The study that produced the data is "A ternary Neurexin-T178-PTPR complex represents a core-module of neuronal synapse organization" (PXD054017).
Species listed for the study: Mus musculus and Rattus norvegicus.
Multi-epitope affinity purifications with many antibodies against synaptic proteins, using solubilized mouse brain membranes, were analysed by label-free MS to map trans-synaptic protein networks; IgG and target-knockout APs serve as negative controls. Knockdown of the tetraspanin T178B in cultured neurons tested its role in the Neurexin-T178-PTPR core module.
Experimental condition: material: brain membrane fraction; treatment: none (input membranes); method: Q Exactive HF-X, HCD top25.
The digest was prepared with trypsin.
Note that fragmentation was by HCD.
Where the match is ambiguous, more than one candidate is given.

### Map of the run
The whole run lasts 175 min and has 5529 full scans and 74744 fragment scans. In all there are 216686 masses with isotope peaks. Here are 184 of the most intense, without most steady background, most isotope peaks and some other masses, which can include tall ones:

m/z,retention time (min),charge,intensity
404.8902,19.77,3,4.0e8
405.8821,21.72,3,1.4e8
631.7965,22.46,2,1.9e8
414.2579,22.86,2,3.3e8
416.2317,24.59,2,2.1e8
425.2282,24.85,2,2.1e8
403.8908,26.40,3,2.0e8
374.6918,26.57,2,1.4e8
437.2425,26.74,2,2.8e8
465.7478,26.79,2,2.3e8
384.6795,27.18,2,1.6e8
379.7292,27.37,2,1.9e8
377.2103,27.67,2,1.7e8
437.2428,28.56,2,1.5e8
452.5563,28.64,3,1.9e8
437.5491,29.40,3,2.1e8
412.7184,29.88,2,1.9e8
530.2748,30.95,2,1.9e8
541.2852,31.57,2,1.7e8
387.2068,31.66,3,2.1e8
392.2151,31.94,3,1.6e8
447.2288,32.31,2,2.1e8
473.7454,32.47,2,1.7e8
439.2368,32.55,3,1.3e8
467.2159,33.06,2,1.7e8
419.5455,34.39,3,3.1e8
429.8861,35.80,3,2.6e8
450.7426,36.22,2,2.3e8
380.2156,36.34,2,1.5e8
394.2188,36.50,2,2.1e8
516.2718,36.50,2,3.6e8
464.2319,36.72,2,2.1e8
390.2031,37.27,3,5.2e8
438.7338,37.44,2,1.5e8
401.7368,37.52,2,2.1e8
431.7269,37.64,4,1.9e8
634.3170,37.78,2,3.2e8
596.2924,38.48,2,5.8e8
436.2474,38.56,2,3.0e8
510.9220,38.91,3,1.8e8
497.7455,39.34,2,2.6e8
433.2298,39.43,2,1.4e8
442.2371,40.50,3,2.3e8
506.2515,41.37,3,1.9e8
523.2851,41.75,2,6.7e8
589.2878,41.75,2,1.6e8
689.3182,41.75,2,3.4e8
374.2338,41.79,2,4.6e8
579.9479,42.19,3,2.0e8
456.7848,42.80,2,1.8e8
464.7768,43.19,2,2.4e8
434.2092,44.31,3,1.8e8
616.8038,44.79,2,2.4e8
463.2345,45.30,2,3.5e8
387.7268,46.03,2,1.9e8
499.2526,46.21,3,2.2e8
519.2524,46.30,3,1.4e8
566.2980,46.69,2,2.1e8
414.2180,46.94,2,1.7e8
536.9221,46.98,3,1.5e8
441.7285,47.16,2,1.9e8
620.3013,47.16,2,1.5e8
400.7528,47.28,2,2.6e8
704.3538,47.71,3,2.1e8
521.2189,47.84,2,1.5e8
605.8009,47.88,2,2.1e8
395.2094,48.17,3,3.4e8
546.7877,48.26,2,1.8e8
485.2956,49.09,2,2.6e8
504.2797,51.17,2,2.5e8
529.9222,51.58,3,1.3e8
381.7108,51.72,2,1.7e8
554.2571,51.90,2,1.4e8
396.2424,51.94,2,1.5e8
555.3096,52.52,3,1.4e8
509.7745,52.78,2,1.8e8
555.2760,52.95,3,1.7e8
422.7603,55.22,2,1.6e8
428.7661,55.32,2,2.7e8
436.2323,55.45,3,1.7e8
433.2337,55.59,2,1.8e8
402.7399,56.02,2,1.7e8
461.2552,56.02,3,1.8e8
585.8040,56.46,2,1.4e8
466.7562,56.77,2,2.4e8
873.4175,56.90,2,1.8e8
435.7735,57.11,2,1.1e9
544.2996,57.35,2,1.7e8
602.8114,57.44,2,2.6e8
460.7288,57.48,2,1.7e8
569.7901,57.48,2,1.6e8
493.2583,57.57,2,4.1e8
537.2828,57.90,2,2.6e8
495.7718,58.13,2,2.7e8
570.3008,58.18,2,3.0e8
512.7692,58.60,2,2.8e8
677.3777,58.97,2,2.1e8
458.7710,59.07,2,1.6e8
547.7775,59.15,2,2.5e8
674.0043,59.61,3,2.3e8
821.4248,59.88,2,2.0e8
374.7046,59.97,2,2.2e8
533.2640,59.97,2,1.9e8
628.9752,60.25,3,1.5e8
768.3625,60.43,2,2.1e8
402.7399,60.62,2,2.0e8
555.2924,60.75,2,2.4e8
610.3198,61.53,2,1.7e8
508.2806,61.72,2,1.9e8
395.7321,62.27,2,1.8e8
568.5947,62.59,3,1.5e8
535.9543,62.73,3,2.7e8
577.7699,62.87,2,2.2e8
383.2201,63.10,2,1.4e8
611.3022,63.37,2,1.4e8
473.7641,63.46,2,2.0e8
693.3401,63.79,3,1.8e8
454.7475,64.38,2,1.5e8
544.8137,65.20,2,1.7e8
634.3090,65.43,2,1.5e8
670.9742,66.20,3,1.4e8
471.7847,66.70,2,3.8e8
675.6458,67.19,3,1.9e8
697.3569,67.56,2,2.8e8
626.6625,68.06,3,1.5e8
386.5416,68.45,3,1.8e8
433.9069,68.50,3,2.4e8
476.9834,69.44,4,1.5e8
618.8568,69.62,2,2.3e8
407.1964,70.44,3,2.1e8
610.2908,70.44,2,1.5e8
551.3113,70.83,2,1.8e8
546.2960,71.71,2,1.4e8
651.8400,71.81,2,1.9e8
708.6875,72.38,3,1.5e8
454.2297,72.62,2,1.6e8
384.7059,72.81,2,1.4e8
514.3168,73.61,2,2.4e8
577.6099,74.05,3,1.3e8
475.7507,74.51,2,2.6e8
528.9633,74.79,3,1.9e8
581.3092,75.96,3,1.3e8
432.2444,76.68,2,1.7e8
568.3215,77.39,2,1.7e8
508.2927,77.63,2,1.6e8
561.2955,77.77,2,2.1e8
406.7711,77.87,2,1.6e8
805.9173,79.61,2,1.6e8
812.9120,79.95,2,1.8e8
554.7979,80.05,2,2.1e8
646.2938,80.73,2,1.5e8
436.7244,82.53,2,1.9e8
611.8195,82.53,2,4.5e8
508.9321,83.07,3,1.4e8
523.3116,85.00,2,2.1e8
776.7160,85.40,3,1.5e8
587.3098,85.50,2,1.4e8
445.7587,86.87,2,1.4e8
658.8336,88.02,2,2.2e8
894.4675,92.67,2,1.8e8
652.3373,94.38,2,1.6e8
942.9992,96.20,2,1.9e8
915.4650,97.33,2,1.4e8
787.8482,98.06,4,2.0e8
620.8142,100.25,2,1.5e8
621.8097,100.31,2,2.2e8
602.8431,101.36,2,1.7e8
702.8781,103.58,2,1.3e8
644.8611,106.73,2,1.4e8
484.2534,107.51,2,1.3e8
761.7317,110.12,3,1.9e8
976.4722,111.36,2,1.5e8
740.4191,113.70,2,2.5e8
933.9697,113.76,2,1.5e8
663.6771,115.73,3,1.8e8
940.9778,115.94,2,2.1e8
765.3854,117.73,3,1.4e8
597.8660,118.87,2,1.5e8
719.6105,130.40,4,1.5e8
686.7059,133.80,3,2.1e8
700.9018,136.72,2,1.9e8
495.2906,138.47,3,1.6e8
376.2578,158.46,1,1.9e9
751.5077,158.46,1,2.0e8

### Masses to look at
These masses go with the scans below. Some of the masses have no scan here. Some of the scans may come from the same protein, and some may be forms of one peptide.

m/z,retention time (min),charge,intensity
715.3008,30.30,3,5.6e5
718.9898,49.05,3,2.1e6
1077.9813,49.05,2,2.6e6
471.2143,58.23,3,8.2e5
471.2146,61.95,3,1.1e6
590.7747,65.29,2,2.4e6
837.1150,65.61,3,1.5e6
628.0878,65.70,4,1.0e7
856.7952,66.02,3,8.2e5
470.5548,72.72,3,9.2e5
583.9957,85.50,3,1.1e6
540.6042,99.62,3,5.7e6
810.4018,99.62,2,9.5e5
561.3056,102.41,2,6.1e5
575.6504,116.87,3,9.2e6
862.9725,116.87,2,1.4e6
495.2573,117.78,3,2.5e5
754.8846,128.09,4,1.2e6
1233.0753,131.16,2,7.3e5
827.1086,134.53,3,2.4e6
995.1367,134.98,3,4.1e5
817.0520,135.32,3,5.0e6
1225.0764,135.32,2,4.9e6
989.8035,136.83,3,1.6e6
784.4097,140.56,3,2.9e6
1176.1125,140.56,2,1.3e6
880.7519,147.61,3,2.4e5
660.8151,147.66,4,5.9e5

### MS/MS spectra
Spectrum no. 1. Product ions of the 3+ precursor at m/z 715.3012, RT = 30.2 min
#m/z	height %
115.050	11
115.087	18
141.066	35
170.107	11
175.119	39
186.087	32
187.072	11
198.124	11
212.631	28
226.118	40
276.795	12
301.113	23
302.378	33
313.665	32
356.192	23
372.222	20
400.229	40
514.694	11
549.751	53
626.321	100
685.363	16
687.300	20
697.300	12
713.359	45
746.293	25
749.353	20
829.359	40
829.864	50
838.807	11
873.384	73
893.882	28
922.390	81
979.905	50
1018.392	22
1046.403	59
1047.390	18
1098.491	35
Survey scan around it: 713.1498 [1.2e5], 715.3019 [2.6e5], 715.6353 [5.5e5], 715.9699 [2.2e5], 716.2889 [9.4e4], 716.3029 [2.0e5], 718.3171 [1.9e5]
Assignment: GGAN[Deamidated]GEC[Carbamidomethyl]GRGEPQC[Carbamidomethyl]SPEGPAR, probability 40%
Source protein: Potassium/sodium hyperpolarization-activated cyclic nucleotide-gated channel 2 (Hcn2, O88703), if the peptide is right
Ion assignments: {"b2": 115.050, "y1": 175.119, "b3": 186.087, "internal-AN[Deamidated]": 187.072, "internal-PQ-CO": 198.124, "internal-PQ": 226.118, "b4": 301.113, "y6 2+": 313.665, "y4": 400.229, "b11-H2O 2+": 514.694, "y10 2+": 549.751, "y6": 626.321, "y7": 713.359, "y15 2+": 829.359, "y15 2+ iso1": 829.864, "y8": 873.384, "y16 2+": 893.882, "y17 2+": 922.390, "y18 2+": 979.905, "y10": 1098.491}

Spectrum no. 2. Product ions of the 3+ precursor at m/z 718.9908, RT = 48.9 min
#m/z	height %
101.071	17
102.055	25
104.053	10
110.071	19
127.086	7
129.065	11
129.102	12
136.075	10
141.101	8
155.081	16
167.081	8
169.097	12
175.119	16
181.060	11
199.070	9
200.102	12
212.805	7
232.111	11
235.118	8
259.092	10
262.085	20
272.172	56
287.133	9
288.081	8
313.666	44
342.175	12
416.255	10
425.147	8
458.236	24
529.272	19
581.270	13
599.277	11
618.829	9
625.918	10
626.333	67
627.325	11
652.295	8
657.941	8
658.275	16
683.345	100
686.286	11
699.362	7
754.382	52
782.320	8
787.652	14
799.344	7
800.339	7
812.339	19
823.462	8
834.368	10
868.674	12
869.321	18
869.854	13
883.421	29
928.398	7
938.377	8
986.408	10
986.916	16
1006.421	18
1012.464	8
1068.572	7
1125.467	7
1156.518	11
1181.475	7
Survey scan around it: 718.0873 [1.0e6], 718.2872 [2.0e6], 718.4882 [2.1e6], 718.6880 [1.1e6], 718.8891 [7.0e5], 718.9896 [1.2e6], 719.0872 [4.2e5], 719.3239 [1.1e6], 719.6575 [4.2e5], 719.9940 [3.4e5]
Assignment: GAASGPSAAEEAGSEEAGPAGEPR, probability 99%
Source protein: Potassium/sodium hyperpolarization-activated cyclic nucleotide-gated channel 2 (Hcn2, O88703)
Ion assignments: {"a2": 101.071, "imm. E": 102.055, "internal-GP-CO": 127.086, "b2": 129.065, "internal-PA-CO": 141.101, "internal-GP": 155.081, "internal-PA": 169.097, "y1": 175.119, "b3": 200.102, "internal-EE": 259.092, "y2": 272.172, "b4": 287.133, "y6 2+": 313.666, "y7 2+": 342.175, "y4": 458.236, "y5": 529.272, "b8-H2O": 581.270, "b8": 599.277, "b9-H2O": 652.295, "y7": 683.345, "y8": 754.382, "y9": 883.421, "b11": 928.398, "y10": 1012.464, "b14-H2O": 1125.467, "y12": 1156.518}

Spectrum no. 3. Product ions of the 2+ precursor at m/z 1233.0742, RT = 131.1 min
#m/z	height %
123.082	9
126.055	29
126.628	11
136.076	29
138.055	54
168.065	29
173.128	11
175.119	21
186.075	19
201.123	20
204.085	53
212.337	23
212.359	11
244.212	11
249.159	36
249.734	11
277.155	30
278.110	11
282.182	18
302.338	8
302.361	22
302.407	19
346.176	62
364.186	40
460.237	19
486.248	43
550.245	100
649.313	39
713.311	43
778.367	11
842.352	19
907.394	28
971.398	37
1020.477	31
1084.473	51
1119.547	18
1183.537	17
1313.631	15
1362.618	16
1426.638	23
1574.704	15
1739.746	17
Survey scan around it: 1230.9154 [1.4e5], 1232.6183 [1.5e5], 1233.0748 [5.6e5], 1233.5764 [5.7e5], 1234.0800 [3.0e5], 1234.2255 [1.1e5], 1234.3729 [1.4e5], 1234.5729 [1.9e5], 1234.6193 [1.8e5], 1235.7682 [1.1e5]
Assignment: LYSLSVDNFNEVLEEYPMM[Oxidation]R, probability 50%; or LYSLSVDNFNEVLEEYPM[Oxidation]MR, probability 50%
The site of the modification is ambiguous.
Source protein: Potassium/sodium hyperpolarization-activated cyclic nucleotide-gated channel 2 (Hcn2, O88703) (or a close relative)
Ion assignments for the leading candidate: {"imm. Y": 136.076, "internal-SL-CO": 173.128, "y1": 175.119, "internal-SL": 201.123, "a2": 249.159, "b2": 277.155, "b3-H2O": 346.176, "b3": 364.186, "y4-CH4SO": 486.248, "y4": 550.245, "y5-CH4SO": 649.313, "y5": 713.311, "y6": 842.352, "y7-CH4SO": 907.394, "y7": 971.398, "y8-CH4SO": 1020.477, "y8": 1084.473, "y9-CH4SO": 1119.547, "y9": 1183.537, "y11-CH4SO": 1362.618, "y11": 1426.638}

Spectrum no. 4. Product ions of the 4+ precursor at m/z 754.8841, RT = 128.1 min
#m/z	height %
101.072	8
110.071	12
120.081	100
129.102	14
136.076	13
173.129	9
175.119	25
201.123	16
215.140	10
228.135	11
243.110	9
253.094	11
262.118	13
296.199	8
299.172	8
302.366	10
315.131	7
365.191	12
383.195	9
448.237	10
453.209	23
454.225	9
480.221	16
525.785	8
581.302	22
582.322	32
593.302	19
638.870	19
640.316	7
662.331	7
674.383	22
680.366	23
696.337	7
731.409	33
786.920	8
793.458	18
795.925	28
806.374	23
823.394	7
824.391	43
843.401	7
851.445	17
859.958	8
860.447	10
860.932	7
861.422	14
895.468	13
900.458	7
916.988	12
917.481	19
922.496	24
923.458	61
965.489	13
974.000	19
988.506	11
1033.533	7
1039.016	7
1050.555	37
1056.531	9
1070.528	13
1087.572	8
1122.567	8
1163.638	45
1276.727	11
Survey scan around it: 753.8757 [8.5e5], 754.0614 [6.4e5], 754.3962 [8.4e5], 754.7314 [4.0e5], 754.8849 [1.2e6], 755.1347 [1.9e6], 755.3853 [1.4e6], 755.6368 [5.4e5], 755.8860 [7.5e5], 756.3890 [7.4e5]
Assignment: VQHDLSSGVFNNQENAIIQEIVKYDR, probability 99%
Source protein: Potassium/sodium hyperpolarization-activated cyclic nucleotide-gated channel 2 (Hcn2, O88703)
Ion assignments: {"imm. Q": 101.072, "imm. H": 110.071, "imm. F": 120.081, "imm. Y": 136.076, "internal-LS-CO": 173.129, "y1": 175.119, "internal-LS": 201.123, "b2": 228.135, "internal-NQ": 243.110, "internal-HD": 253.094, "internal-FN": 262.118, "internal-NAI": 299.172, "internal-ENA": 315.131, "b3": 365.191, "y3": 453.209, "b4": 480.221, "y8 2+": 525.785, "y4": 581.302, "y9 2+": 582.322, "b5": 593.302, "y10 2+": 638.870, "b6-H2O": 662.331, "y11 2+": 674.383, "y5": 680.366, "y12 2+": 731.409, "y13-H2O 2+": 786.920, "y6": 793.458, "y13 2+": 795.925, "b8-H2O": 806.374, "b8": 824.391, "y14-NH3 2+": 851.445, "y14 2+": 859.958, "y14 2+ iso1": 860.447, "a9": 895.468, "y15 2+": 916.988, "y15 2+ iso1": 917.481, "y7": 922.496, "b9": 923.458, "y16-NH3 2+": 965.489, "y16 2+": 974.000, "y8-NH3": 1033.533, "b19-H2O 2+": 1039.016, "y8": 1050.555, "b10": 1070.528, "y9": 1163.638, "y10": 1276.727}

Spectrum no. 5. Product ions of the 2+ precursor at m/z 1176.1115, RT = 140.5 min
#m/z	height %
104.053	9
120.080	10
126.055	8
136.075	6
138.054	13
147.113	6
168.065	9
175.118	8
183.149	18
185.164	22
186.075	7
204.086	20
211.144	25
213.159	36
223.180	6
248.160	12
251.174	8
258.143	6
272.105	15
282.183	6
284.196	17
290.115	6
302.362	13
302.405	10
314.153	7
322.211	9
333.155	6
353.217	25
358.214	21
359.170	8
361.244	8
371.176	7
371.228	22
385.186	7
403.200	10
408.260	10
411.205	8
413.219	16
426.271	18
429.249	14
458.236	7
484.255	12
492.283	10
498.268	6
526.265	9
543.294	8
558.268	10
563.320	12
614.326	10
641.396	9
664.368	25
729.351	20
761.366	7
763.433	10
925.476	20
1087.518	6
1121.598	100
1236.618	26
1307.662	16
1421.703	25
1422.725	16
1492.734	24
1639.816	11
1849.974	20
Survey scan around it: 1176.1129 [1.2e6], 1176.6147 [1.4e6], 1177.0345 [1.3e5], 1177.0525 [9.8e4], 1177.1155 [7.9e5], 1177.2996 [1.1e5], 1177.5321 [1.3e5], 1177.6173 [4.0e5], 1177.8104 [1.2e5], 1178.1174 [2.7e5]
Assignment: LVASMPLFANADPNFVTAMLTK, probability 99%
Source protein: Potassium/sodium hyperpolarization-activated cyclic nucleotide-gated channel 2 (Hcn2, O88703)
Ion assignments: {"imm. M": 104.053, "imm. F": 120.080, "y1": 147.113, "internal-PL-CO": 183.149, "a2": 185.164, "internal-PL": 211.144, "b2": 213.159, "y2": 248.160, "internal-VAS": 258.143, "internal-ASM-H2O": 272.105, "b3": 284.196, "internal-ASM": 290.115, "internal-FAN": 333.155, "b4-H2O": 353.217, "internal-PLF": 358.214, "internal-PNF": 359.170, "y3": 361.244, "b4": 371.228, "internal-VTAM": 403.200, "internal-PLFA": 429.249, "internal-PNFV": 458.236, "b5-H2O": 484.255, "y4": 492.283, "internal-PLFAN": 543.294, "y5": 563.320, "internal-PLFANA": 614.326, "y6": 664.368, "y7": 763.433, "y17 2+": 925.476, "y10": 1121.598, "y11": 1236.618, "y12": 1307.662, "y13": 1421.703, "y13 iso1": 1422.725, "y14": 1492.734, "y15": 1639.816}

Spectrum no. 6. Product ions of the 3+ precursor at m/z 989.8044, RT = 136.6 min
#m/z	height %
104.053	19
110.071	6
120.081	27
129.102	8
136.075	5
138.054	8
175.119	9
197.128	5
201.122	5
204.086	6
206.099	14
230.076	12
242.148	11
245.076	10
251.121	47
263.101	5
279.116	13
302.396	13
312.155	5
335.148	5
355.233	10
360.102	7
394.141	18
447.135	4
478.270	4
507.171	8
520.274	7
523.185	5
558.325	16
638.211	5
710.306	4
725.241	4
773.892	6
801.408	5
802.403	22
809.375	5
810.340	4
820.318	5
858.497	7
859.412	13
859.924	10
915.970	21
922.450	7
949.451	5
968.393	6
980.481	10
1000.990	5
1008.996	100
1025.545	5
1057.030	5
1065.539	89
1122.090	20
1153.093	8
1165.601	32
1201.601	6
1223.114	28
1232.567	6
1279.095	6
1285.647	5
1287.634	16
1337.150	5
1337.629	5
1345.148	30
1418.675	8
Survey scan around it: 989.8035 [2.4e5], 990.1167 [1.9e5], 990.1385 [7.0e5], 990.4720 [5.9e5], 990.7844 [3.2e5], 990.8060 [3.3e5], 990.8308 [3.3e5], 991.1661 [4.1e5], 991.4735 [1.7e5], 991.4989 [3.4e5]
Assignment: MFDEDSILGELNGPLREEIVNFNC[Carbamidomethyl]R, probability 99%
Source protein: Potassium/sodium hyperpolarization-activated cyclic nucleotide-gated channel 2 (Hcn2, O88703)
Ion assignments: {"imm. M": 104.053, "imm. F": 120.081, "y1": 175.119, "internal-SI": 201.122, "internal-DE": 245.076, "a2": 251.121, "internal-FD": 263.101, "b2": 279.116, "y2": 335.148, "internal-DED": 360.102, "b3": 394.141, "internal-DEDS": 447.135, "internal-FDED": 507.171, "b4": 523.185, "b5": 638.211, "y5": 710.306, "b6": 725.241, "y12 2+": 773.892, "y13 2+": 802.403, "y6": 809.375, "b7-H2O": 820.318, "y14 2+": 859.412, "y14 2+ iso1": 859.924, "y15 2+": 915.970, "y7": 922.450, "y16 2+": 980.481, "y17 2+": 1008.996, "y18-NH3 2+": 1057.030, "y18 2+": 1065.539, "y19 2+": 1122.090, "y20 2+": 1165.601, "y21 2+": 1223.114, "b11-H2O": 1232.567, "y22 2+": 1287.634, "y23 2+": 1345.148, "y24 2+": 1418.675}

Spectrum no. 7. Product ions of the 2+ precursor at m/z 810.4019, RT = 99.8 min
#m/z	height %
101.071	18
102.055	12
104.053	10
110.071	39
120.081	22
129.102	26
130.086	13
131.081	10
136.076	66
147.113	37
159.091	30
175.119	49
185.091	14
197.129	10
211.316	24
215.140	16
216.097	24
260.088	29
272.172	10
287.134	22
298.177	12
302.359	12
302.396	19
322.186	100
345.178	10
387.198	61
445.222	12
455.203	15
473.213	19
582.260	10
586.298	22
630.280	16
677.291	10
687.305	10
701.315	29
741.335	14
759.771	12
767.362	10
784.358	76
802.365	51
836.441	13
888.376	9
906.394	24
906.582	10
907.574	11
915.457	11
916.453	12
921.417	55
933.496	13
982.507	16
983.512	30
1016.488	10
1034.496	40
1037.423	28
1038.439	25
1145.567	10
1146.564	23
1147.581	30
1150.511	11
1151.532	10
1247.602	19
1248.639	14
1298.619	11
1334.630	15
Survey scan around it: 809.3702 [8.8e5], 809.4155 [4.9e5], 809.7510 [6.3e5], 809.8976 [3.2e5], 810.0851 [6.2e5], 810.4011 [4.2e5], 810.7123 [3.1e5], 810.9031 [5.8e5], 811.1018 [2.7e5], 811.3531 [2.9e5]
Assignment: SAGAWIIHPYSDFR, probability 99%
Source protein: Potassium/sodium hyperpolarization-activated cyclic nucleotide-gated channel 2 (Hcn2, O88703) (or a close relative)
Ion assignments: {"imm. H": 110.071, "imm. F": 120.081, "a2": 131.081, "imm. Y": 136.076, "imm. W": 159.091, "y1": 175.119, "b3": 216.097, "b4": 287.134, "y2": 322.186, "a5": 445.222, "b5-H2O": 455.203, "b5": 473.213, "b6": 586.298, "y5": 687.305, "y6": 784.358, "b8": 836.441, "y7": 921.417, "b9": 933.496, "y8-H2O": 1016.488, "y8": 1034.496, "y9": 1147.581, "b12": 1298.619}

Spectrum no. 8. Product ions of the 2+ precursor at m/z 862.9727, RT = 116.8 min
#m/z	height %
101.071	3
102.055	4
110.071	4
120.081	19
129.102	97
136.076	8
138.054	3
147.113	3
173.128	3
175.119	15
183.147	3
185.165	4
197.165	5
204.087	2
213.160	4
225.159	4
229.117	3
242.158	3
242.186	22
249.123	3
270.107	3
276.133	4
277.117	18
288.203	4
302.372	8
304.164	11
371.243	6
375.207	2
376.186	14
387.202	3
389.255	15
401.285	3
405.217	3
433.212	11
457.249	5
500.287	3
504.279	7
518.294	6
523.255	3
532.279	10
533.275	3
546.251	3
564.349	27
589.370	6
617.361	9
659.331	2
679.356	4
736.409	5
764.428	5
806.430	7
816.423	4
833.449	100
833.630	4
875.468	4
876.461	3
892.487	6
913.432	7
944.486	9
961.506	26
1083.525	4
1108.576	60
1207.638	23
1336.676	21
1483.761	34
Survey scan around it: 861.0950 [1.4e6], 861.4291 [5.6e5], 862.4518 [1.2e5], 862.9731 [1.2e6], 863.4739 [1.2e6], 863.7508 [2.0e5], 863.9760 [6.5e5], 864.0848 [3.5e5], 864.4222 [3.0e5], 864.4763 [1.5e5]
Assignment: LKFEVFQPGDYIIR, probability 99%
Source protein: Potassium/sodium hyperpolarization-activated cyclic nucleotide-gated channel 2 (Hcn2, O88703)
Ion assignments: {"imm. Q": 101.071, "imm. E": 102.055, "imm. F": 120.081, "imm. Y": 136.076, "y1": 175.119, "b2-NH3": 225.159, "internal-EV": 229.117, "b2": 242.186, "internal-FE-CO": 249.123, "internal-PGD": 270.107, "internal-FQ": 276.133, "internal-FE": 277.117, "y2": 288.203, "b3-H2O": 371.243, "internal-VFQ": 375.207, "internal-FEV": 376.186, "internal-KFE-H2O": 387.202, "b3": 389.255, "y3": 401.285, "internal-KFE": 405.217, "b4-H2O": 500.287, "internal-KFEV": 504.279, "b4": 518.294, "internal-FEVF": 523.255, "internal-PGDYI": 546.251, "y4": 564.349, "a5": 589.370, "b5": 617.361, "internal-PGDYII": 659.331, "y6": 736.409, "b6": 764.428, "y13 2+": 806.430, "y7-NH3": 816.423, "y7": 833.449, "b7-NH3": 875.468, "b7-NH3 iso1": 876.461, "b7": 892.487, "y8-NH3": 944.486, "y8": 961.506, "y9": 1108.576, "y10": 1207.638, "y11": 1336.676, "y12": 1483.761}

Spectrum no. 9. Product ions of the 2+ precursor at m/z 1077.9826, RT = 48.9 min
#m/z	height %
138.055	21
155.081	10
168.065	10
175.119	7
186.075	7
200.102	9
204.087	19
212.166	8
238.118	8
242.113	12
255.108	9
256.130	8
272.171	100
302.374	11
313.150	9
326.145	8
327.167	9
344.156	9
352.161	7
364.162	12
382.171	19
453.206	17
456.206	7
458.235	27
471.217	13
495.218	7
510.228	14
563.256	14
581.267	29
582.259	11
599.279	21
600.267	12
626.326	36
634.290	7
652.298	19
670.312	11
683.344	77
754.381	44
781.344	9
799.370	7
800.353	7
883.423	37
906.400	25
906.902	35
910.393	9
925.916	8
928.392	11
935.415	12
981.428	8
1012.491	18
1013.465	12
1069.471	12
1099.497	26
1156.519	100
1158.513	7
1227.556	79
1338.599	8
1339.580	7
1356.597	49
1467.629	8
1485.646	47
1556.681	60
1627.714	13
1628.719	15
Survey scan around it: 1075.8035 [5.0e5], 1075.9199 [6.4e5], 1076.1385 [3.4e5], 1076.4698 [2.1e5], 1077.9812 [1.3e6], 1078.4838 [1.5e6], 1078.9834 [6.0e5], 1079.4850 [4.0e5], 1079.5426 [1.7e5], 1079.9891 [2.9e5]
The same neutral mass as scan 2, at another charge and at about the same time. Shared peaks include that scan's b11, y1, y2, y4, y7, y8, y9 and y12.
Assignment: GAASGPSAAEEAGSEEAGPAGEPR, probability 99%
Source protein: Potassium/sodium hyperpolarization-activated cyclic nucleotide-gated channel 2 (Hcn2, O88703)
Ion assignments: {"internal-GP": 155.081, "y1": 175.119, "b3": 200.102, "internal-PSA-H2O": 238.118, "internal-SGP": 242.113, "internal-PSA": 256.130, "y2": 272.171, "internal-ASGP": 313.150, "b5-H2O": 326.145, "internal-PSAA": 327.167, "b5": 344.156, "internal-PSAAE": 456.206, "y4": 458.235, "b7-H2O": 510.228, "b8-H2O": 581.267, "b8": 599.279, "y6": 626.326, "b9-H2O": 652.298, "b9": 670.312, "y7": 683.344, "y8": 754.381, "b10-H2O": 781.344, "y9": 883.423, "y19 2+": 906.400, "y19 2+ iso1": 906.902, "b11-H2O": 910.393, "y20-H2O 2+": 925.916, "b11": 928.392, "b12-H2O": 981.428, "p-NH3 2+": 1069.471, "y11": 1099.497, "y12": 1156.519, "y13": 1227.556, "y14-H2O": 1338.599, "y14-NH3": 1339.580, "y14": 1356.597, "y15-H2O": 1467.629, "y15": 1485.646, "y16": 1556.681, "y17": 1627.714, "y17 iso1": 1628.719}

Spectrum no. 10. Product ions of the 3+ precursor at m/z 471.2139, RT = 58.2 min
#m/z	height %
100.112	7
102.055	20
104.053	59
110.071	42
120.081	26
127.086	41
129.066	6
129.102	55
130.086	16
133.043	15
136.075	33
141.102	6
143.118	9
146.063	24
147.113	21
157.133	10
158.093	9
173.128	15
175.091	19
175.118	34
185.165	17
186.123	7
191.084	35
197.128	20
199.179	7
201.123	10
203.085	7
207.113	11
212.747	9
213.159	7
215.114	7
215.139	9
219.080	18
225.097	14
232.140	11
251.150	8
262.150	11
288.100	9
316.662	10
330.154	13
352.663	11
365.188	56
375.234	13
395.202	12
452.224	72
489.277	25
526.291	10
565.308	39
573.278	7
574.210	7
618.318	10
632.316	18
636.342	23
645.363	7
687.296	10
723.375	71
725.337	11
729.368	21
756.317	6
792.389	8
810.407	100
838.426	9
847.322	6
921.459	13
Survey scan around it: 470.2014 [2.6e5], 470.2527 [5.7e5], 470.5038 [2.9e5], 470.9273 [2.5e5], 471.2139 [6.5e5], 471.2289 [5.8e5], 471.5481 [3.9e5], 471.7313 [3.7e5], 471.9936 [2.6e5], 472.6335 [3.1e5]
Assignment: AM[Oxidation]SHMLC[Carbamidomethyl]IGYGR, probability 70%; or AMSHM[Oxidation]LC[Carbamidomethyl]IGYGR, probability 30%
The site of the modification is ambiguous.
Source protein: Potassium/sodium hyperpolarization-activated cyclic nucleotide-gated channel 2 (Hcn2, O88703) (or a close relative)
Ion assignments for the leading candidate: {"imm. M": 104.053, "imm. H": 110.071, "imm. C(cam)": 133.043, "imm. Y": 136.075, "y1-NH3": 158.093, "y1": 175.118, "a2": 191.084, "y2-NH3": 215.114, "b2": 219.080, "y2": 232.140, "b3-H2O": 288.100, "y3": 395.202, "y4": 452.224, "y5": 565.308, "b5": 574.210, "b6": 687.296, "y6": 725.337, "y7": 838.426, "b7": 847.322}
Looks chimeric with: MSSFNLSR, 2+, precursor 471.23. Ions: y2 262.150, y3 375.234, y4 489.277, y5 636.342, y6 723.375, y7 810.407

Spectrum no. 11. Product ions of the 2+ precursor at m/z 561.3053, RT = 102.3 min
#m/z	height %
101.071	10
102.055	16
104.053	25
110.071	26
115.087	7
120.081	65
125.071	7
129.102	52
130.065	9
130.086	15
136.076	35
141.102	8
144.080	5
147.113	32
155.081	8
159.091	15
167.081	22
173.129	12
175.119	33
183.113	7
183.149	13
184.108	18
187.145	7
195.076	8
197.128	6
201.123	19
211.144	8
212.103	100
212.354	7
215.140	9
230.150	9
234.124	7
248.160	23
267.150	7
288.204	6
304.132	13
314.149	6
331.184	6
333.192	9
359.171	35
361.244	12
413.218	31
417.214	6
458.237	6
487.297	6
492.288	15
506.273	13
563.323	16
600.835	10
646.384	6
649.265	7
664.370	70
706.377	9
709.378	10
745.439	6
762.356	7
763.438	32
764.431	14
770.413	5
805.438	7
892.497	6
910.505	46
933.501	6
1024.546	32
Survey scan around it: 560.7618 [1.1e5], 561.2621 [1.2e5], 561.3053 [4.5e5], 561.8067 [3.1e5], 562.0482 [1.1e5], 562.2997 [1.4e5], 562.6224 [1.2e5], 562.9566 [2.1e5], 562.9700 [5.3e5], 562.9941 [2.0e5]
Relative to scan 5, the neutral mass is about 1229.61 Da lighter. The peaks in common include that scan's y1, y2, y3, y4, y5, y6 and y7.
Assignment: PNFVTAMLTK, probability 99%
Source protein: Potassium/sodium hyperpolarization-activated cyclic nucleotide-gated channel 2 (Hcn2, O88703)
Ion assignments: {"imm. M": 104.053, "imm. F": 120.081, "y1-H2O": 129.102, "y1-NH3": 130.086, "y1": 147.113, "internal-VT-CO": 173.129, "internal-VT-H2O": 183.113, "a2": 184.108, "internal-LT-CO": 187.145, "b2-NH3": 195.076, "internal-LT-H2O": 197.128, "internal-VT": 201.123, "b2": 212.103, "internal-LT": 215.140, "y2-H2O": 230.150, "y2": 248.160, "internal-TAM": 304.132, "b3": 359.171, "y3": 361.244, "internal-TAML": 417.214, "b4": 458.237, "y4": 492.288, "y5": 563.323, "y6": 664.370, "y7": 763.438, "y7 iso1": 764.431, "y8-H2O": 892.497, "y8": 910.505, "y9": 1024.546}

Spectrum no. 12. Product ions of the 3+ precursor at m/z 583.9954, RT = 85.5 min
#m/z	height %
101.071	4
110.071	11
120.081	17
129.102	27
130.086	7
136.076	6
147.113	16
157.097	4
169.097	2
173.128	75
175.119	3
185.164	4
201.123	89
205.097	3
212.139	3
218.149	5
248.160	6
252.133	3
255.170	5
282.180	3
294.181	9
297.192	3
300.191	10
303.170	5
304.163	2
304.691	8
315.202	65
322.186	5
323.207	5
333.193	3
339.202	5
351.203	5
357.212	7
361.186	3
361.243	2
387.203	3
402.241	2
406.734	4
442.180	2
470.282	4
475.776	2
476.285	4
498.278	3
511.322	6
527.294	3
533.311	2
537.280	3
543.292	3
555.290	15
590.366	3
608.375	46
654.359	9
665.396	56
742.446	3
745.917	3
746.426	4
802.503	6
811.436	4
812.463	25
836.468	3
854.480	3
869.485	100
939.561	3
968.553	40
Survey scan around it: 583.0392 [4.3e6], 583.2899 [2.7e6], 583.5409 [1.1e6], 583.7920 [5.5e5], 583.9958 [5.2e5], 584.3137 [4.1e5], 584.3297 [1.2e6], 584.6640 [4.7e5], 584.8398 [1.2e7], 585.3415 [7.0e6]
Assignment: KMYFIQHGVVSVLTK, probability 90%
Source protein: Potassium/sodium hyperpolarization-activated cyclic nucleotide-gated channel 2 (Hcn2, O88703) (or a close relative)
Ion assignments: {"imm. Q": 101.071, "imm. H": 110.071, "imm. F": 120.081, "y1-H2O": 129.102, "y1-NH3": 130.086, "imm. Y": 136.076, "y1": 147.113, "y2": 248.160, "y3": 361.243, "y9 2+": 470.282, "y13 2+": 745.917, "y13 2+ iso1": 746.426, "y8": 802.503, "y9": 939.561}
Looks chimeric with: SLVGFGPPVPAK, 2+, precursor 584.84. Ions: b2 201.123, y2 218.149, b3 300.191, y3 315.202, b4 357.212, y5 511.322, y6 608.375, y7 665.396, y8 812.463, b9 854.480, y9 869.485, y10 968.553

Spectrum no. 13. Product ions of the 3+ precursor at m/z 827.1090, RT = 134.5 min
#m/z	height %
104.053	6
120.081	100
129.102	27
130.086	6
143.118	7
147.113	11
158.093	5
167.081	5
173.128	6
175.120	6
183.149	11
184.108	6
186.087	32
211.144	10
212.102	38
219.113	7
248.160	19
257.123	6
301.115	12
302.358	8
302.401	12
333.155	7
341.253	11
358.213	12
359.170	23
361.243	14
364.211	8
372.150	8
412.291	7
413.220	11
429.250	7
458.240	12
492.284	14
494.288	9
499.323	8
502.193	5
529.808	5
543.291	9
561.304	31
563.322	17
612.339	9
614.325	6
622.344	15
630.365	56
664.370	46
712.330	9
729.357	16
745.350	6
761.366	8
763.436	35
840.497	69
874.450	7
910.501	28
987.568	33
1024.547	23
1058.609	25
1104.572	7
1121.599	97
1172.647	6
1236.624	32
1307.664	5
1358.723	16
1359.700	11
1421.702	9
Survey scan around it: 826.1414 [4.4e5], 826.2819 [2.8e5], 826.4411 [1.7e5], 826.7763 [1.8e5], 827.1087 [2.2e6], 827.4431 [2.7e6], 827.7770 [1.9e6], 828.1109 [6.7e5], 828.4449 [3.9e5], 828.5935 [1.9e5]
Relative to scan 5, this peptide measures about 128.10 Da heavier. Shared peaks include that scan's y4, y5, y6, y7, y10, y11, y12 and y13. Moved by the same mass: scan 5's b2 to 341.253 (b3 here), b3 to 412.291 (b4 here), b4 to 499.323 (b5 here).
Assignment: KLVASMPLFANADPNFVTAMLTK, probability 99%
Source protein: Potassium/sodium hyperpolarization-activated cyclic nucleotide-gated channel 2 (Hcn2, O88703)
Ion assignments: {"imm. M": 104.053, "imm. F": 120.081, "y1-H2O": 129.102, "y1-NH3": 130.086, "y1": 147.113, "internal-AN-CO": 158.093, "internal-PL-CO": 183.149, "internal-PN-CO": 184.108, "internal-AN": 186.087, "internal-PL": 211.144, "internal-PN": 212.102, "internal-FA": 219.113, "y2": 248.160, "internal-ANA": 257.123, "internal-NAD": 301.115, "internal-FAN": 333.155, "b3": 341.253, "internal-PLF": 358.213, "internal-PNF": 359.170, "y3": 361.243, "b7 2+": 364.211, "internal-ANAD": 372.150, "b4": 412.291, "internal-PLFA": 429.250, "internal-PNFV": 458.240, "y4": 492.284, "b9 2+": 494.288, "b5": 499.323, "b10 2+": 529.808, "internal-PLFAN": 543.291, "y10 2+": 561.304, "y5": 563.322, "internal-PLFANA": 614.325, "b12 2+": 622.344, "b6": 630.365, "y6": 664.370, "y7": 763.436, "b8": 840.497, "y8": 910.501, "b9": 987.568, "y9": 1024.547, "b10": 1058.609, "y10-NH3": 1104.572, "y10": 1121.599, "b11": 1172.647, "y11": 1236.624, "y12": 1307.664, "b13": 1358.723, "y13": 1421.702}

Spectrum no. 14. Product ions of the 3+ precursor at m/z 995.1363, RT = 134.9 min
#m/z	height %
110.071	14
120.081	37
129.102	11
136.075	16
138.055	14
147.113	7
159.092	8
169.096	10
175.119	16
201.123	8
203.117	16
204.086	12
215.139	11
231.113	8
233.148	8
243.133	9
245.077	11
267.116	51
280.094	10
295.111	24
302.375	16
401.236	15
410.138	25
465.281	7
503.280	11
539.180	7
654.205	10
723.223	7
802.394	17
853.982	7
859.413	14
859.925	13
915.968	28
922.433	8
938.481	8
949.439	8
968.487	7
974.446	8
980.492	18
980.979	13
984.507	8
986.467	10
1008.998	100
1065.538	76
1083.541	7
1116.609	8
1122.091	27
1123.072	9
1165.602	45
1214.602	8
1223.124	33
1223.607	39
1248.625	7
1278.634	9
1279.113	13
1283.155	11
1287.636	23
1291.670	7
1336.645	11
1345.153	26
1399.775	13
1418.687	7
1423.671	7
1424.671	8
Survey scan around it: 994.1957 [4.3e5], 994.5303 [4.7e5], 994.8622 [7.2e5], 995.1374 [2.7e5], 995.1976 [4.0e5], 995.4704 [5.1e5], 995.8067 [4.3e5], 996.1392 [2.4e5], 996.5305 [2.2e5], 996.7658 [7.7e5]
Against scan 6, this peptide measures about 16.00 Da heavier. Recurring here: that scan's y17 2+, y18 2+, y19 2+, y20 2+, y21 2+, y22 2+, y23 2+ and y24 2+. Moved by the same mass: that scan's b2 to 295.111, b3 to 410.138, b4 to 539.180, b5 to 654.205.
Assignment: M[Oxidation]FDEDSILGELNGPLREEIVNFNC[Carbamidomethyl]R, probability 99%
Source protein: Potassium/sodium hyperpolarization-activated cyclic nucleotide-gated channel 2 (Hcn2, O88703)
Ion assignments: {"imm. F": 120.081, "y1": 175.119, "internal-SI": 201.123, "internal-EL-CO": 215.139, "b2-CH4SO": 231.113, "internal-EL": 243.133, "internal-DE": 245.077, "a2": 267.116, "b2": 295.111, "b3": 410.138, "b4": 539.180, "b5": 654.205, "b6-H2O": 723.223, "y13 2+": 802.394, "y14 2+": 859.413, "y14 2+ iso1": 859.925, "y15 2+": 915.968, "y16 2+": 980.492, "y16 2+ iso1": 980.979, "y17 2+": 1008.998, "y18 2+": 1065.538, "y19 2+": 1122.091, "y20 2+": 1165.602, "y21-NH3 2+": 1214.602, "y21 2+": 1223.124, "y21 2+ iso1": 1223.607, "y22-H2O 2+": 1278.634, "y22-NH3 2+": 1279.113, "y22 2+": 1287.636, "y10": 1336.645, "y23 2+": 1345.153, "y24 2+": 1418.687}

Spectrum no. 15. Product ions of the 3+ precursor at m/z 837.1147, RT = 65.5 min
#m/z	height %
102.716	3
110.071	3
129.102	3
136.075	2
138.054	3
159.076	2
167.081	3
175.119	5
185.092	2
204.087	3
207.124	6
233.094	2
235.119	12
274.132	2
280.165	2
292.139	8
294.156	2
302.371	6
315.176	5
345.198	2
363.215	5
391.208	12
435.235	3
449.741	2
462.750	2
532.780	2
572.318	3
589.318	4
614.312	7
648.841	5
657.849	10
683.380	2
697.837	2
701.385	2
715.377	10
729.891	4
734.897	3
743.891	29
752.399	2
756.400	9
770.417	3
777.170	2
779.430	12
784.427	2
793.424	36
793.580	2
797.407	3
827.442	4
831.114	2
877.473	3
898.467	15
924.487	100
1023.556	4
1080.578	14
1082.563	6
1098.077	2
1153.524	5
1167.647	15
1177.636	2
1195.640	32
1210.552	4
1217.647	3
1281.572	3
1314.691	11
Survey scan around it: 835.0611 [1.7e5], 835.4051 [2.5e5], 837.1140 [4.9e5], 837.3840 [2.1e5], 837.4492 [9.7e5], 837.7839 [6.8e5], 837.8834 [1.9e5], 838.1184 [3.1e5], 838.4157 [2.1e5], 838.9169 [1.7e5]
Assignment: ASRPLSASQPSLPHGVPAPSPAASAR, probability 99%
Source protein: Potassium/sodium hyperpolarization-activated cyclic nucleotide-gated channel 2 (Hcn2, O88703)
Ion assignments: {"imm. H": 110.071, "b2": 159.076, "internal-PS-H2O": 167.081, "y1": 175.119, "internal-PS": 185.092, "internal-PH-CO": 207.124, "internal-PH": 235.119, "internal-PHG": 292.139, "internal-HGV": 294.156, "b3": 315.176, "internal-PHGV": 391.208, "internal-SLPH": 435.235, "b9 2+": 449.741, "y10 2+": 462.750, "b11-H2O 2+": 532.780, "y6": 572.318, "b12-H2O 2+": 589.318, "y14-H2O 2+": 648.841, "y14 2+": 657.849, "b7": 683.380, "b14 2+": 715.377, "b15 2+": 743.891, "b8-H2O": 752.399, "y8": 756.400, "b8": 770.417, "b16-H2O 2+": 784.427, "b16 2+": 793.424, "y9": 827.442, "p-H2O 3+": 831.114, "b18 2+": 877.473, "b9": 898.467, "y10": 924.487, "y11": 1023.556, "y12": 1080.578, "b11": 1082.563, "y23 2+": 1098.077, "a12": 1167.647, "b12-H2O": 1177.636, "b12": 1195.640, "y13": 1217.647, "y14": 1314.691}

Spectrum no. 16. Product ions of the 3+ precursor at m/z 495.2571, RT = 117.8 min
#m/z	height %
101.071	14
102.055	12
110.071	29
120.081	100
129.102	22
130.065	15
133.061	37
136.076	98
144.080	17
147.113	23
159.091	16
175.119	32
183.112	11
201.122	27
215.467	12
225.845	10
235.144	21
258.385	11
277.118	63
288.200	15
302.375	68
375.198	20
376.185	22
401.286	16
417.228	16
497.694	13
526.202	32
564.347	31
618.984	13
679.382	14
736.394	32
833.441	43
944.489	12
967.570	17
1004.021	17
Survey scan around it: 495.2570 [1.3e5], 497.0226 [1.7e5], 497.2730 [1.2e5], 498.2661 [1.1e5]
Relative to scan 8, this peptide measures about 241.18 Da lighter. Recurring here: that scan's y1, y2, y3, y4, y6 and y7. Shifted by that mass: scan 8's b4 to 277.118 (b2 here), b5 to 376.185 (b3 here).
Assignment: FEVFQPGDYIIR, probability 99%
Source protein: Potassium/sodium hyperpolarization-activated cyclic nucleotide-gated channel 2 (Hcn2, O88703) (or a close relative)
Ion assignments: {"imm. Q": 101.071, "imm. E": 102.055, "imm. F": 120.081, "imm. Y": 136.076, "y1": 175.119, "b2": 277.118, "y2": 288.200, "internal-VFQ": 375.198, "b3": 376.185, "y3": 401.286, "y7 2+": 417.228, "y4": 564.347, "y5": 679.382, "y6": 736.394, "y7": 833.441, "y8-NH3": 944.489}

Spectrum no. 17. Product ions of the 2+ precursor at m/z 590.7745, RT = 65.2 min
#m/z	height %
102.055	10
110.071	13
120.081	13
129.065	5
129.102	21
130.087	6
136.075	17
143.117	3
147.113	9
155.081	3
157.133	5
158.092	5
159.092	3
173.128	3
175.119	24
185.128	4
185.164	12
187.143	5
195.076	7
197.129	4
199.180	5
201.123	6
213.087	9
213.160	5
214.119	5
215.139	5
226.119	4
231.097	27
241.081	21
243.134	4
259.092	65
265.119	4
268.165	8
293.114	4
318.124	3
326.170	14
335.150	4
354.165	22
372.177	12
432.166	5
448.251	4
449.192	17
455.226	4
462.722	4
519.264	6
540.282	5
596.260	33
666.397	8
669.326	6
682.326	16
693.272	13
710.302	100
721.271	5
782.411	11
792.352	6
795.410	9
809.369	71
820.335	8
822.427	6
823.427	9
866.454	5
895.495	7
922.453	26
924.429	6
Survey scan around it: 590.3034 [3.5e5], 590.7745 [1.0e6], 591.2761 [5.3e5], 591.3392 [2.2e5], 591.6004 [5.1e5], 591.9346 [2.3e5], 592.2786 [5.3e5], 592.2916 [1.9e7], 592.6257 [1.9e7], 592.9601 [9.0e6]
Against scan 6, this peptide measures about 1786.86 Da lighter. Recurring here: that scan's y1, y2, y5, y6 and y7.
Assignment: EEIVNFNC[Carbamidomethyl]R, probability 99%
Source protein: Potassium/sodium hyperpolarization-activated cyclic nucleotide-gated channel 2 (Hcn2, O88703) (or a close relative)
Ion assignments: {"a1": 102.055, "imm. F": 120.081, "y1-NH3": 158.092, "y1": 175.119, "internal-IV-CO": 185.164, "internal-IV": 213.160, "internal-VN": 214.119, "internal-EI-CO": 215.139, "a2": 231.097, "b2-H2O": 241.081, "internal-EI": 243.134, "b2": 259.092, "y2-NH3": 318.124, "y2": 335.150, "b3-H2O": 354.165, "b3": 372.177, "y3-NH3": 432.166, "y3": 449.192, "y4": 596.260, "y5-NH3": 693.272, "y5": 710.302, "y6-NH3": 792.352, "y6": 809.369, "y7": 922.453}

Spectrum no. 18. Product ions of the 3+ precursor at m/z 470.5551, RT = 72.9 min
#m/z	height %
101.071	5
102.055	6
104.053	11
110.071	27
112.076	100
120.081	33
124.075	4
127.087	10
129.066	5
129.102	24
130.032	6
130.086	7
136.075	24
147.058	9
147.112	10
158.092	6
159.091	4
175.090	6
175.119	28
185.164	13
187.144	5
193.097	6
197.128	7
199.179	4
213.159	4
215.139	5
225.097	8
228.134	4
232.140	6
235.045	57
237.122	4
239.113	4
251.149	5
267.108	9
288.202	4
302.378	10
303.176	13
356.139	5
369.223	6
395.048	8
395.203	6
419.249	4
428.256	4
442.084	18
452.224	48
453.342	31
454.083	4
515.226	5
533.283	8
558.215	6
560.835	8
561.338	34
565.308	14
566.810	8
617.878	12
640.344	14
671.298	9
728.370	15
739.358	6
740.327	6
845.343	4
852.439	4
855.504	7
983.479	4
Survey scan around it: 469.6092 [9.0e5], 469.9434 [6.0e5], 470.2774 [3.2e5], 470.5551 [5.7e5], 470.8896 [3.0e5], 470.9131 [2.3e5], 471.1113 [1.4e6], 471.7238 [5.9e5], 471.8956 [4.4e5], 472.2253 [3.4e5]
Assignment: AMSHMLC[Propionamide]IGYGR, probability 90%
Source protein: Potassium/sodium hyperpolarization-activated cyclic nucleotide-gated channel 2 (Hcn2, O88703) (or a close relative)
Ion assignments: {"imm. M": 104.053, "imm. H": 110.071, "imm. Y": 136.075, "y1-NH3": 158.092, "a2": 175.090, "y1": 175.119, "y2": 232.140, "internal-MSH": 356.139, "y3": 395.203, "y4": 452.224, "b5": 558.215, "y5": 565.308, "b6": 671.298, "y6": 739.358, "b7": 845.343, "y7": 852.439, "y8": 983.479}

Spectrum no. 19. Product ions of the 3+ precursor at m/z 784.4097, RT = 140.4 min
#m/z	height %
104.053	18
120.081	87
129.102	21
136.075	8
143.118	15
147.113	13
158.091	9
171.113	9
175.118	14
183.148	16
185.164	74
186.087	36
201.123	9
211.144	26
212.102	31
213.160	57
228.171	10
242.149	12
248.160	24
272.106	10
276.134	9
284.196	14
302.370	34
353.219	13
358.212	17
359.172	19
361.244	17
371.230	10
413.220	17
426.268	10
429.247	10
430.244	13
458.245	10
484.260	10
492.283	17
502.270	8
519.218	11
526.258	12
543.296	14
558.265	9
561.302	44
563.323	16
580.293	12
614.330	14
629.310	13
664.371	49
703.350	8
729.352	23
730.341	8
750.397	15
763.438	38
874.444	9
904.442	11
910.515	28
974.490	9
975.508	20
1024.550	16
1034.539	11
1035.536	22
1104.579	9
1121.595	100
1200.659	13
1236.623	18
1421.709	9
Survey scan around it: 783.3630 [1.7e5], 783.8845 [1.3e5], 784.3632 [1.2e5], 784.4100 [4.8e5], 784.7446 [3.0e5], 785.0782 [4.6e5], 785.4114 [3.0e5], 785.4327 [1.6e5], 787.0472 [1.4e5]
The same neutral mass as scan 5, in a different charge state and at about the same time. Shared peaks include scan 5's y3, y4, y5, y6, y7, y10, y11 and y13.
Assignment: LVASMPLFANADPNFVTAMLTK, probability 99%
Source protein: Potassium/sodium hyperpolarization-activated cyclic nucleotide-gated channel 2 (Hcn2, O88703)
Ion assignments: {"imm. M": 104.053, "imm. F": 120.081, "y1-H2O": 129.102, "internal-VA-CO": 143.118, "y1": 147.113, "internal-AN-CO": 158.091, "internal-VA": 171.113, "internal-PL-CO": 183.148, "a2": 185.164, "internal-AN": 186.087, "internal-VT": 201.123, "internal-PL": 211.144, "internal-PN": 212.102, "b2": 213.160, "y2": 248.160, "b3": 284.196, "b4-H2O": 353.219, "internal-PLF": 358.212, "internal-PNF": 359.172, "y3": 361.244, "b4": 371.230, "internal-PLFA": 429.247, "internal-PNFV": 458.245, "b5-H2O": 484.260, "y4": 492.283, "b5": 502.270, "internal-PLFAN": 543.296, "y10 2+": 561.302, "y5": 563.323, "internal-PLFANA": 614.330, "y6": 664.371, "y7": 763.438, "y8": 910.515, "y9": 1024.550, "y10-NH3": 1104.579, "y10": 1121.595, "y11": 1236.623, "y13": 1421.709}

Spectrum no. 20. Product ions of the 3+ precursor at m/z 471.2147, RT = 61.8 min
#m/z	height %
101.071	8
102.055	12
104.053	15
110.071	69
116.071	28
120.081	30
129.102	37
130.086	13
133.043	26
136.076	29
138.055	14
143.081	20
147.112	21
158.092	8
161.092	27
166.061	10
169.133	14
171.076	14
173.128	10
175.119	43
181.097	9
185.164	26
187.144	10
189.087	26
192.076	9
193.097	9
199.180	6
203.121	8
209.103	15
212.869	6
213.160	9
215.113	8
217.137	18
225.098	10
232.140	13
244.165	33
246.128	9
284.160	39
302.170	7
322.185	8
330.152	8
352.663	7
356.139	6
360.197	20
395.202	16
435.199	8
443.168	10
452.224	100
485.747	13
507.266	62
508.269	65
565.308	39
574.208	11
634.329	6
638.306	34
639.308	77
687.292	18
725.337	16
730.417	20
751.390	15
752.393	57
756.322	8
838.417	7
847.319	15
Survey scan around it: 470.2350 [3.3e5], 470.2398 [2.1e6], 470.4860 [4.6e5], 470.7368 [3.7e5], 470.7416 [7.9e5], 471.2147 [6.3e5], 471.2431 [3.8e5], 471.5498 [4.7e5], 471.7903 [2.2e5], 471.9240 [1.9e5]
Against scan 18, the neutral mass is about 1.98 Da heavier. The peaks in common include scan 18's y1, y2, y3, y4 and y5. Moved by the same mass: scan 18's b7 to 847.319.
Assignment: AM[Oxidation]SHMLC[Carbamidomethyl]IGYGR, probability 80%; or AMSHM[Oxidation]LC[Carbamidomethyl]IGYGR, probability 20%
The site of the modification is ambiguous.
Source protein: Potassium/sodium hyperpolarization-activated cyclic nucleotide-gated channel 2 (Hcn2, O88703) (or a close relative)
Ion assignments for the leading candidate: {"imm. M": 104.053, "imm. H": 110.071, "imm. C(cam)": 133.043, "imm. Y": 136.076, "y1-NH3": 158.092, "y1": 175.119, "y2-NH3": 215.113, "y2": 232.140, "internal-SHM": 356.139, "y3": 395.202, "y4-NH3": 435.199, "b4": 443.168, "y4": 452.224, "y5": 565.308, "b5": 574.208, "b6": 687.292, "y6": 725.337, "y7": 838.417, "b7": 847.319}

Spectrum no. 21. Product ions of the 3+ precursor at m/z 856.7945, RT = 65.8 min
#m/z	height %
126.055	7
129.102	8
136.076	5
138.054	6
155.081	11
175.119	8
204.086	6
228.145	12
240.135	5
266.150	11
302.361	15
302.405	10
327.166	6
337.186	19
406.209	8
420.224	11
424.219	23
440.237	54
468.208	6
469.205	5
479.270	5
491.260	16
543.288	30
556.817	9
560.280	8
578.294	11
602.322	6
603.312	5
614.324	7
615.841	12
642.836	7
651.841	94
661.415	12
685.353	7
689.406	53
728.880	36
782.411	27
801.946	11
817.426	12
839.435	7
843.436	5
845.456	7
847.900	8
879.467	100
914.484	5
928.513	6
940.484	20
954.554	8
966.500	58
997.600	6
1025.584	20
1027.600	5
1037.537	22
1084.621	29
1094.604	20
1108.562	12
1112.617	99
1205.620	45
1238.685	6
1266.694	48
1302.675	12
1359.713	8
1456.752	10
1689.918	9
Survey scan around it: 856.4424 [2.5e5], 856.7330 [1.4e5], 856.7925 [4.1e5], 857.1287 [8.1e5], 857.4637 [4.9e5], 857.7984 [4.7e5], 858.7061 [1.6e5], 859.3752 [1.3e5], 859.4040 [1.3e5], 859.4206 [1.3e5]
Assignment: RAPPGPLPPAASPGPPAASPPAAPSSPR, probability 99%
Source protein: Potassium/sodium hyperpolarization-activated cyclic nucleotide-gated channel 2 (Hcn2, O88703)
Ion assignments: {"internal-PG": 155.081, "y1": 175.119, "b2": 228.145, "b5 2+": 240.135, "internal-APP": 266.150, "internal-PAAS": 327.166, "internal-PPAA": 337.186, "internal-PGPPA": 420.224, "internal-PPAAS": 424.219, "y9 2+": 440.237, "b5": 479.270, "internal-PGPPAA": 491.260, "y5": 543.288, "b12 2+": 556.817, "y13 2+": 603.312, "y6": 614.324, "y14-H2O 2+": 642.836, "y14 2+": 651.841, "a7": 661.415, "y7": 685.353, "b7": 689.406, "y16 2+": 728.880, "y8": 782.411, "b18 2+": 801.946, "y19 2+": 843.436, "b19 2+": 845.456, "y9": 879.467, "y21 2+": 940.484, "b10": 954.554, "y10": 966.500, "a11": 997.600, "b11": 1025.584, "y11": 1037.537, "a12": 1084.621, "b12-H2O": 1094.604, "y12": 1108.562, "b12": 1112.617, "y13": 1205.620, "a14": 1238.685, "b14": 1266.694, "y14": 1302.675, "y15": 1359.713, "y16": 1456.752, "b19": 1689.918}

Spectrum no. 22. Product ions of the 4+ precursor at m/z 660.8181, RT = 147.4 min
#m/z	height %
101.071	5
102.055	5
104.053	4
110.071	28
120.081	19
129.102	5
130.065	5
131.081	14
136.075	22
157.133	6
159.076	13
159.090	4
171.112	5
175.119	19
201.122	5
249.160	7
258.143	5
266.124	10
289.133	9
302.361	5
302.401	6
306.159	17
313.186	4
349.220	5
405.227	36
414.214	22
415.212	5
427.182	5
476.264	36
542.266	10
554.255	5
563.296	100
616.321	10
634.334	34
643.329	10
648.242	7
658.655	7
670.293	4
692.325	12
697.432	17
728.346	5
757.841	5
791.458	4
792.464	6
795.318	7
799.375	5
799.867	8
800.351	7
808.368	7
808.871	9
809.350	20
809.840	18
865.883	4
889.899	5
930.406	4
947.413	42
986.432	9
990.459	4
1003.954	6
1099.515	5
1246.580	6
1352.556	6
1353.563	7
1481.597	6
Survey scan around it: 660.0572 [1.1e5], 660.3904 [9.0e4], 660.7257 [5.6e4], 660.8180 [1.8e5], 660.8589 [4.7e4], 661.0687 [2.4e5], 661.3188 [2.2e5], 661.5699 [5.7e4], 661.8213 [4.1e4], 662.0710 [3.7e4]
Assignment: YIHQWEEIFHMTYDLASAVMR, probability 99%
Source protein: Potassium/sodium hyperpolarization-activated cyclic nucleotide-gated channel 2 (Hcn2, O88703)
Ion assignments: {"imm. Q": 101.071, "imm. E": 102.055, "imm. M": 104.053, "imm. H": 110.071, "imm. F": 120.081, "internal-AS-CO": 131.081, "imm. Y": 136.075, "internal-AS": 159.076, "imm. W": 159.090, "internal-AV": 171.112, "y1": 175.119, "a2": 249.160, "internal-SAV": 258.143, "internal-HQ": 266.124, "y2-NH3": 289.133, "y2": 306.159, "y3": 405.227, "b3": 414.214, "b3 iso1": 415.212, "y4": 476.264, "b4": 542.266, "y5": 563.296, "y6-H2O": 616.321, "y6": 634.334, "b10 2+": 692.325, "b5": 728.346, "b11 2+": 757.841, "b12 2+": 808.368, "b12 2+ iso1": 808.871, "b13 2+": 889.899, "b14 2+": 947.413, "b7": 986.432, "b15 2+": 1003.954, "b8": 1099.515, "b9": 1246.580}

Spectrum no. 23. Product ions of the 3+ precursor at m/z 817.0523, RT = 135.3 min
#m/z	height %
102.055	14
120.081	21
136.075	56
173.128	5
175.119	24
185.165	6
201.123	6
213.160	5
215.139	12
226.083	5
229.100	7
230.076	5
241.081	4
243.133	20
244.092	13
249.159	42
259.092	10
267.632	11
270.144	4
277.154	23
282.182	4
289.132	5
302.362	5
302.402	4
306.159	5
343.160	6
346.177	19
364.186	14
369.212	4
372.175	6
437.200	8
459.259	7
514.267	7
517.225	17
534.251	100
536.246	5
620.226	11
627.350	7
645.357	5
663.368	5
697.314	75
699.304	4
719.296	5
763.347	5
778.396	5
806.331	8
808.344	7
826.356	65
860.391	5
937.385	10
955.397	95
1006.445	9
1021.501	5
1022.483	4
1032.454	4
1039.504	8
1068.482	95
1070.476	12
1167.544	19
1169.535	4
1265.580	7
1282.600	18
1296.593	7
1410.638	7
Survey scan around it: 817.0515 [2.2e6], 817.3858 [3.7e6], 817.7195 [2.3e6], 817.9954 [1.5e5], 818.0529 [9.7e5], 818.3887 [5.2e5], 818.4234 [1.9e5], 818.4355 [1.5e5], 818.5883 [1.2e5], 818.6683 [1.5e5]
Assignment: LYSLSVDNFNEVLEEYPMMR, probability 99%
Source protein: Potassium/sodium hyperpolarization-activated cyclic nucleotide-gated channel 2 (Hcn2, O88703) (or a close relative)
Ion assignments: {"imm. E": 102.055, "imm. F": 120.081, "imm. Y": 136.075, "internal-SL-CO": 173.128, "y1": 175.119, "internal-VL-CO": 185.165, "internal-SL": 201.123, "internal-VL": 213.160, "internal-LE-CO": 215.139, "internal-NE-H2O": 226.083, "internal-PM": 229.100, "internal-DN": 230.076, "internal-EE-H2O": 241.081, "internal-LE": 243.133, "internal-NE": 244.092, "a2": 249.159, "internal-EE": 259.092, "y4 2+": 267.632, "b2": 277.154, "y2-NH3": 289.132, "y2": 306.159, "internal-NEV": 343.160, "b3-H2O": 346.177, "b3": 364.186, "internal-LEE": 372.175, "y3": 437.200, "b4-H2O": 459.259, "y4-NH3": 517.225, "y4": 534.251, "b6-H2O": 645.357, "b6": 663.368, "y5": 697.314, "b7": 778.396, "y6-H2O": 808.344, "y6": 826.356, "y7-H2O": 937.385, "y7": 955.397, "b9-H2O": 1021.501, "b9-NH3": 1022.483, "b9": 1039.504, "y8": 1068.482, "y9": 1167.544, "b11-NH3": 1265.580, "b11": 1282.600, "y10": 1296.593, "y11": 1410.638}

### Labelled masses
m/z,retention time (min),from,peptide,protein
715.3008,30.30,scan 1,GGAN[Deamidated]GEC[Carbamidomethyl]GRGEPQC[Carbamidomethyl]SPEGPAR (only a guess),"Hcn2, if the peptide is right"
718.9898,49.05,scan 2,GAASGPSAAEEAGSEEAGPAGEPR,Hcn2
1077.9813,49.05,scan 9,GAASGPSAAEEAGSEEAGPAGEPR,Hcn2
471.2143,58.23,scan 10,AM[Oxidation]SHMLC[Carbamidomethyl]IGYGR (site uncertain),Hcn2 (or a close relative)
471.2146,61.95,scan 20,AM[Oxidation]SHMLC[Carbamidomethyl]IGYGR (site uncertain),Hcn2 (or a close relative)
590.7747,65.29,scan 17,EEIVNFNC[Carbamidomethyl]R,Hcn2 (or a close relative)
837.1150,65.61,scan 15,ASRPLSASQPSLPHGVPAPSPAASAR,Hcn2
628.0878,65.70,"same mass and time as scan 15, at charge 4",ASRPLSASQPSLPHGVPAPSPAASAR,Hcn2
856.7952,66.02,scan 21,RAPPGPLPPAASPGPPAASPPAAPSSPR,Hcn2
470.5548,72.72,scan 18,AMSHMLC[Propionamide]IGYGR,Hcn2 (or a close relative)
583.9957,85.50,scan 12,KMYFIQHGVVSVLTK,Hcn2 (or a close relative)
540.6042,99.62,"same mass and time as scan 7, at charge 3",SAGAWIIHPYSDFR,Hcn2 (or a close relative)
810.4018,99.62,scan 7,SAGAWIIHPYSDFR,Hcn2 (or a close relative)
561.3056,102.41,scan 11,PNFVTAMLTK,Hcn2
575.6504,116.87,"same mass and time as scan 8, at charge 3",LKFEVFQPGDYIIR,Hcn2
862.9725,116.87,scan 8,LKFEVFQPGDYIIR,Hcn2
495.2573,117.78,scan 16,FEVFQPGDYIIR,Hcn2 (or a close relative)
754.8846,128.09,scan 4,VQHDLSSGVFNNQENAIIQEIVKYDR,Hcn2
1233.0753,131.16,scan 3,LYSLSVDNFNEVLEEYPMM[Oxidation]R (site uncertain),Hcn2 (or a close relative)
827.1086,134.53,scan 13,KLVASMPLFANADPNFVTAMLTK,Hcn2
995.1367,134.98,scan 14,M[Oxidation]FDEDSILGELNGPLREEIVNFNC[Carbamidomethyl]R,Hcn2
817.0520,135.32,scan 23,LYSLSVDNFNEVLEEYPMMR,Hcn2 (or a close relative)
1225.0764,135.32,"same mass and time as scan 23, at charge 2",LYSLSVDNFNEVLEEYPMMR,Hcn2 (or a close relative)
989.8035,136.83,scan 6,MFDEDSILGELNGPLREEIVNFNC[Carbamidomethyl]R,Hcn2
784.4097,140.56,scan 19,LVASMPLFANADPNFVTAMLTK,Hcn2
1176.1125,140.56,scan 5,LVASMPLFANADPNFVTAMLTK,Hcn2
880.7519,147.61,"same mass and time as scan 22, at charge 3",YIHQWEEIFHMTYDLASAVMR,Hcn2
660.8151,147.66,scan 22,YIHQWEEIFHMTYDLASAVMR,Hcn2

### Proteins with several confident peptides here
- Scans 2, 3, 4, 5, 6, 7, 8, 9, 10, 11, 12, 13, 14, 15, 16, 17, 18, 19, 20, 21, 22 and 23: 16 peptides of Potassium/sodium hyperpolarization-activated cyclic nucleotide-gated channel 2 (Hcn2, O88703). These scans cover residues 106-129, 171-184, 319-339, 394-405, 485-546, 553-567, 603-622, 647-672, 732-759 and 788-813 of its 863 residues. 6 of the peptides could also come from a close relative. Scan 1 may belong here too.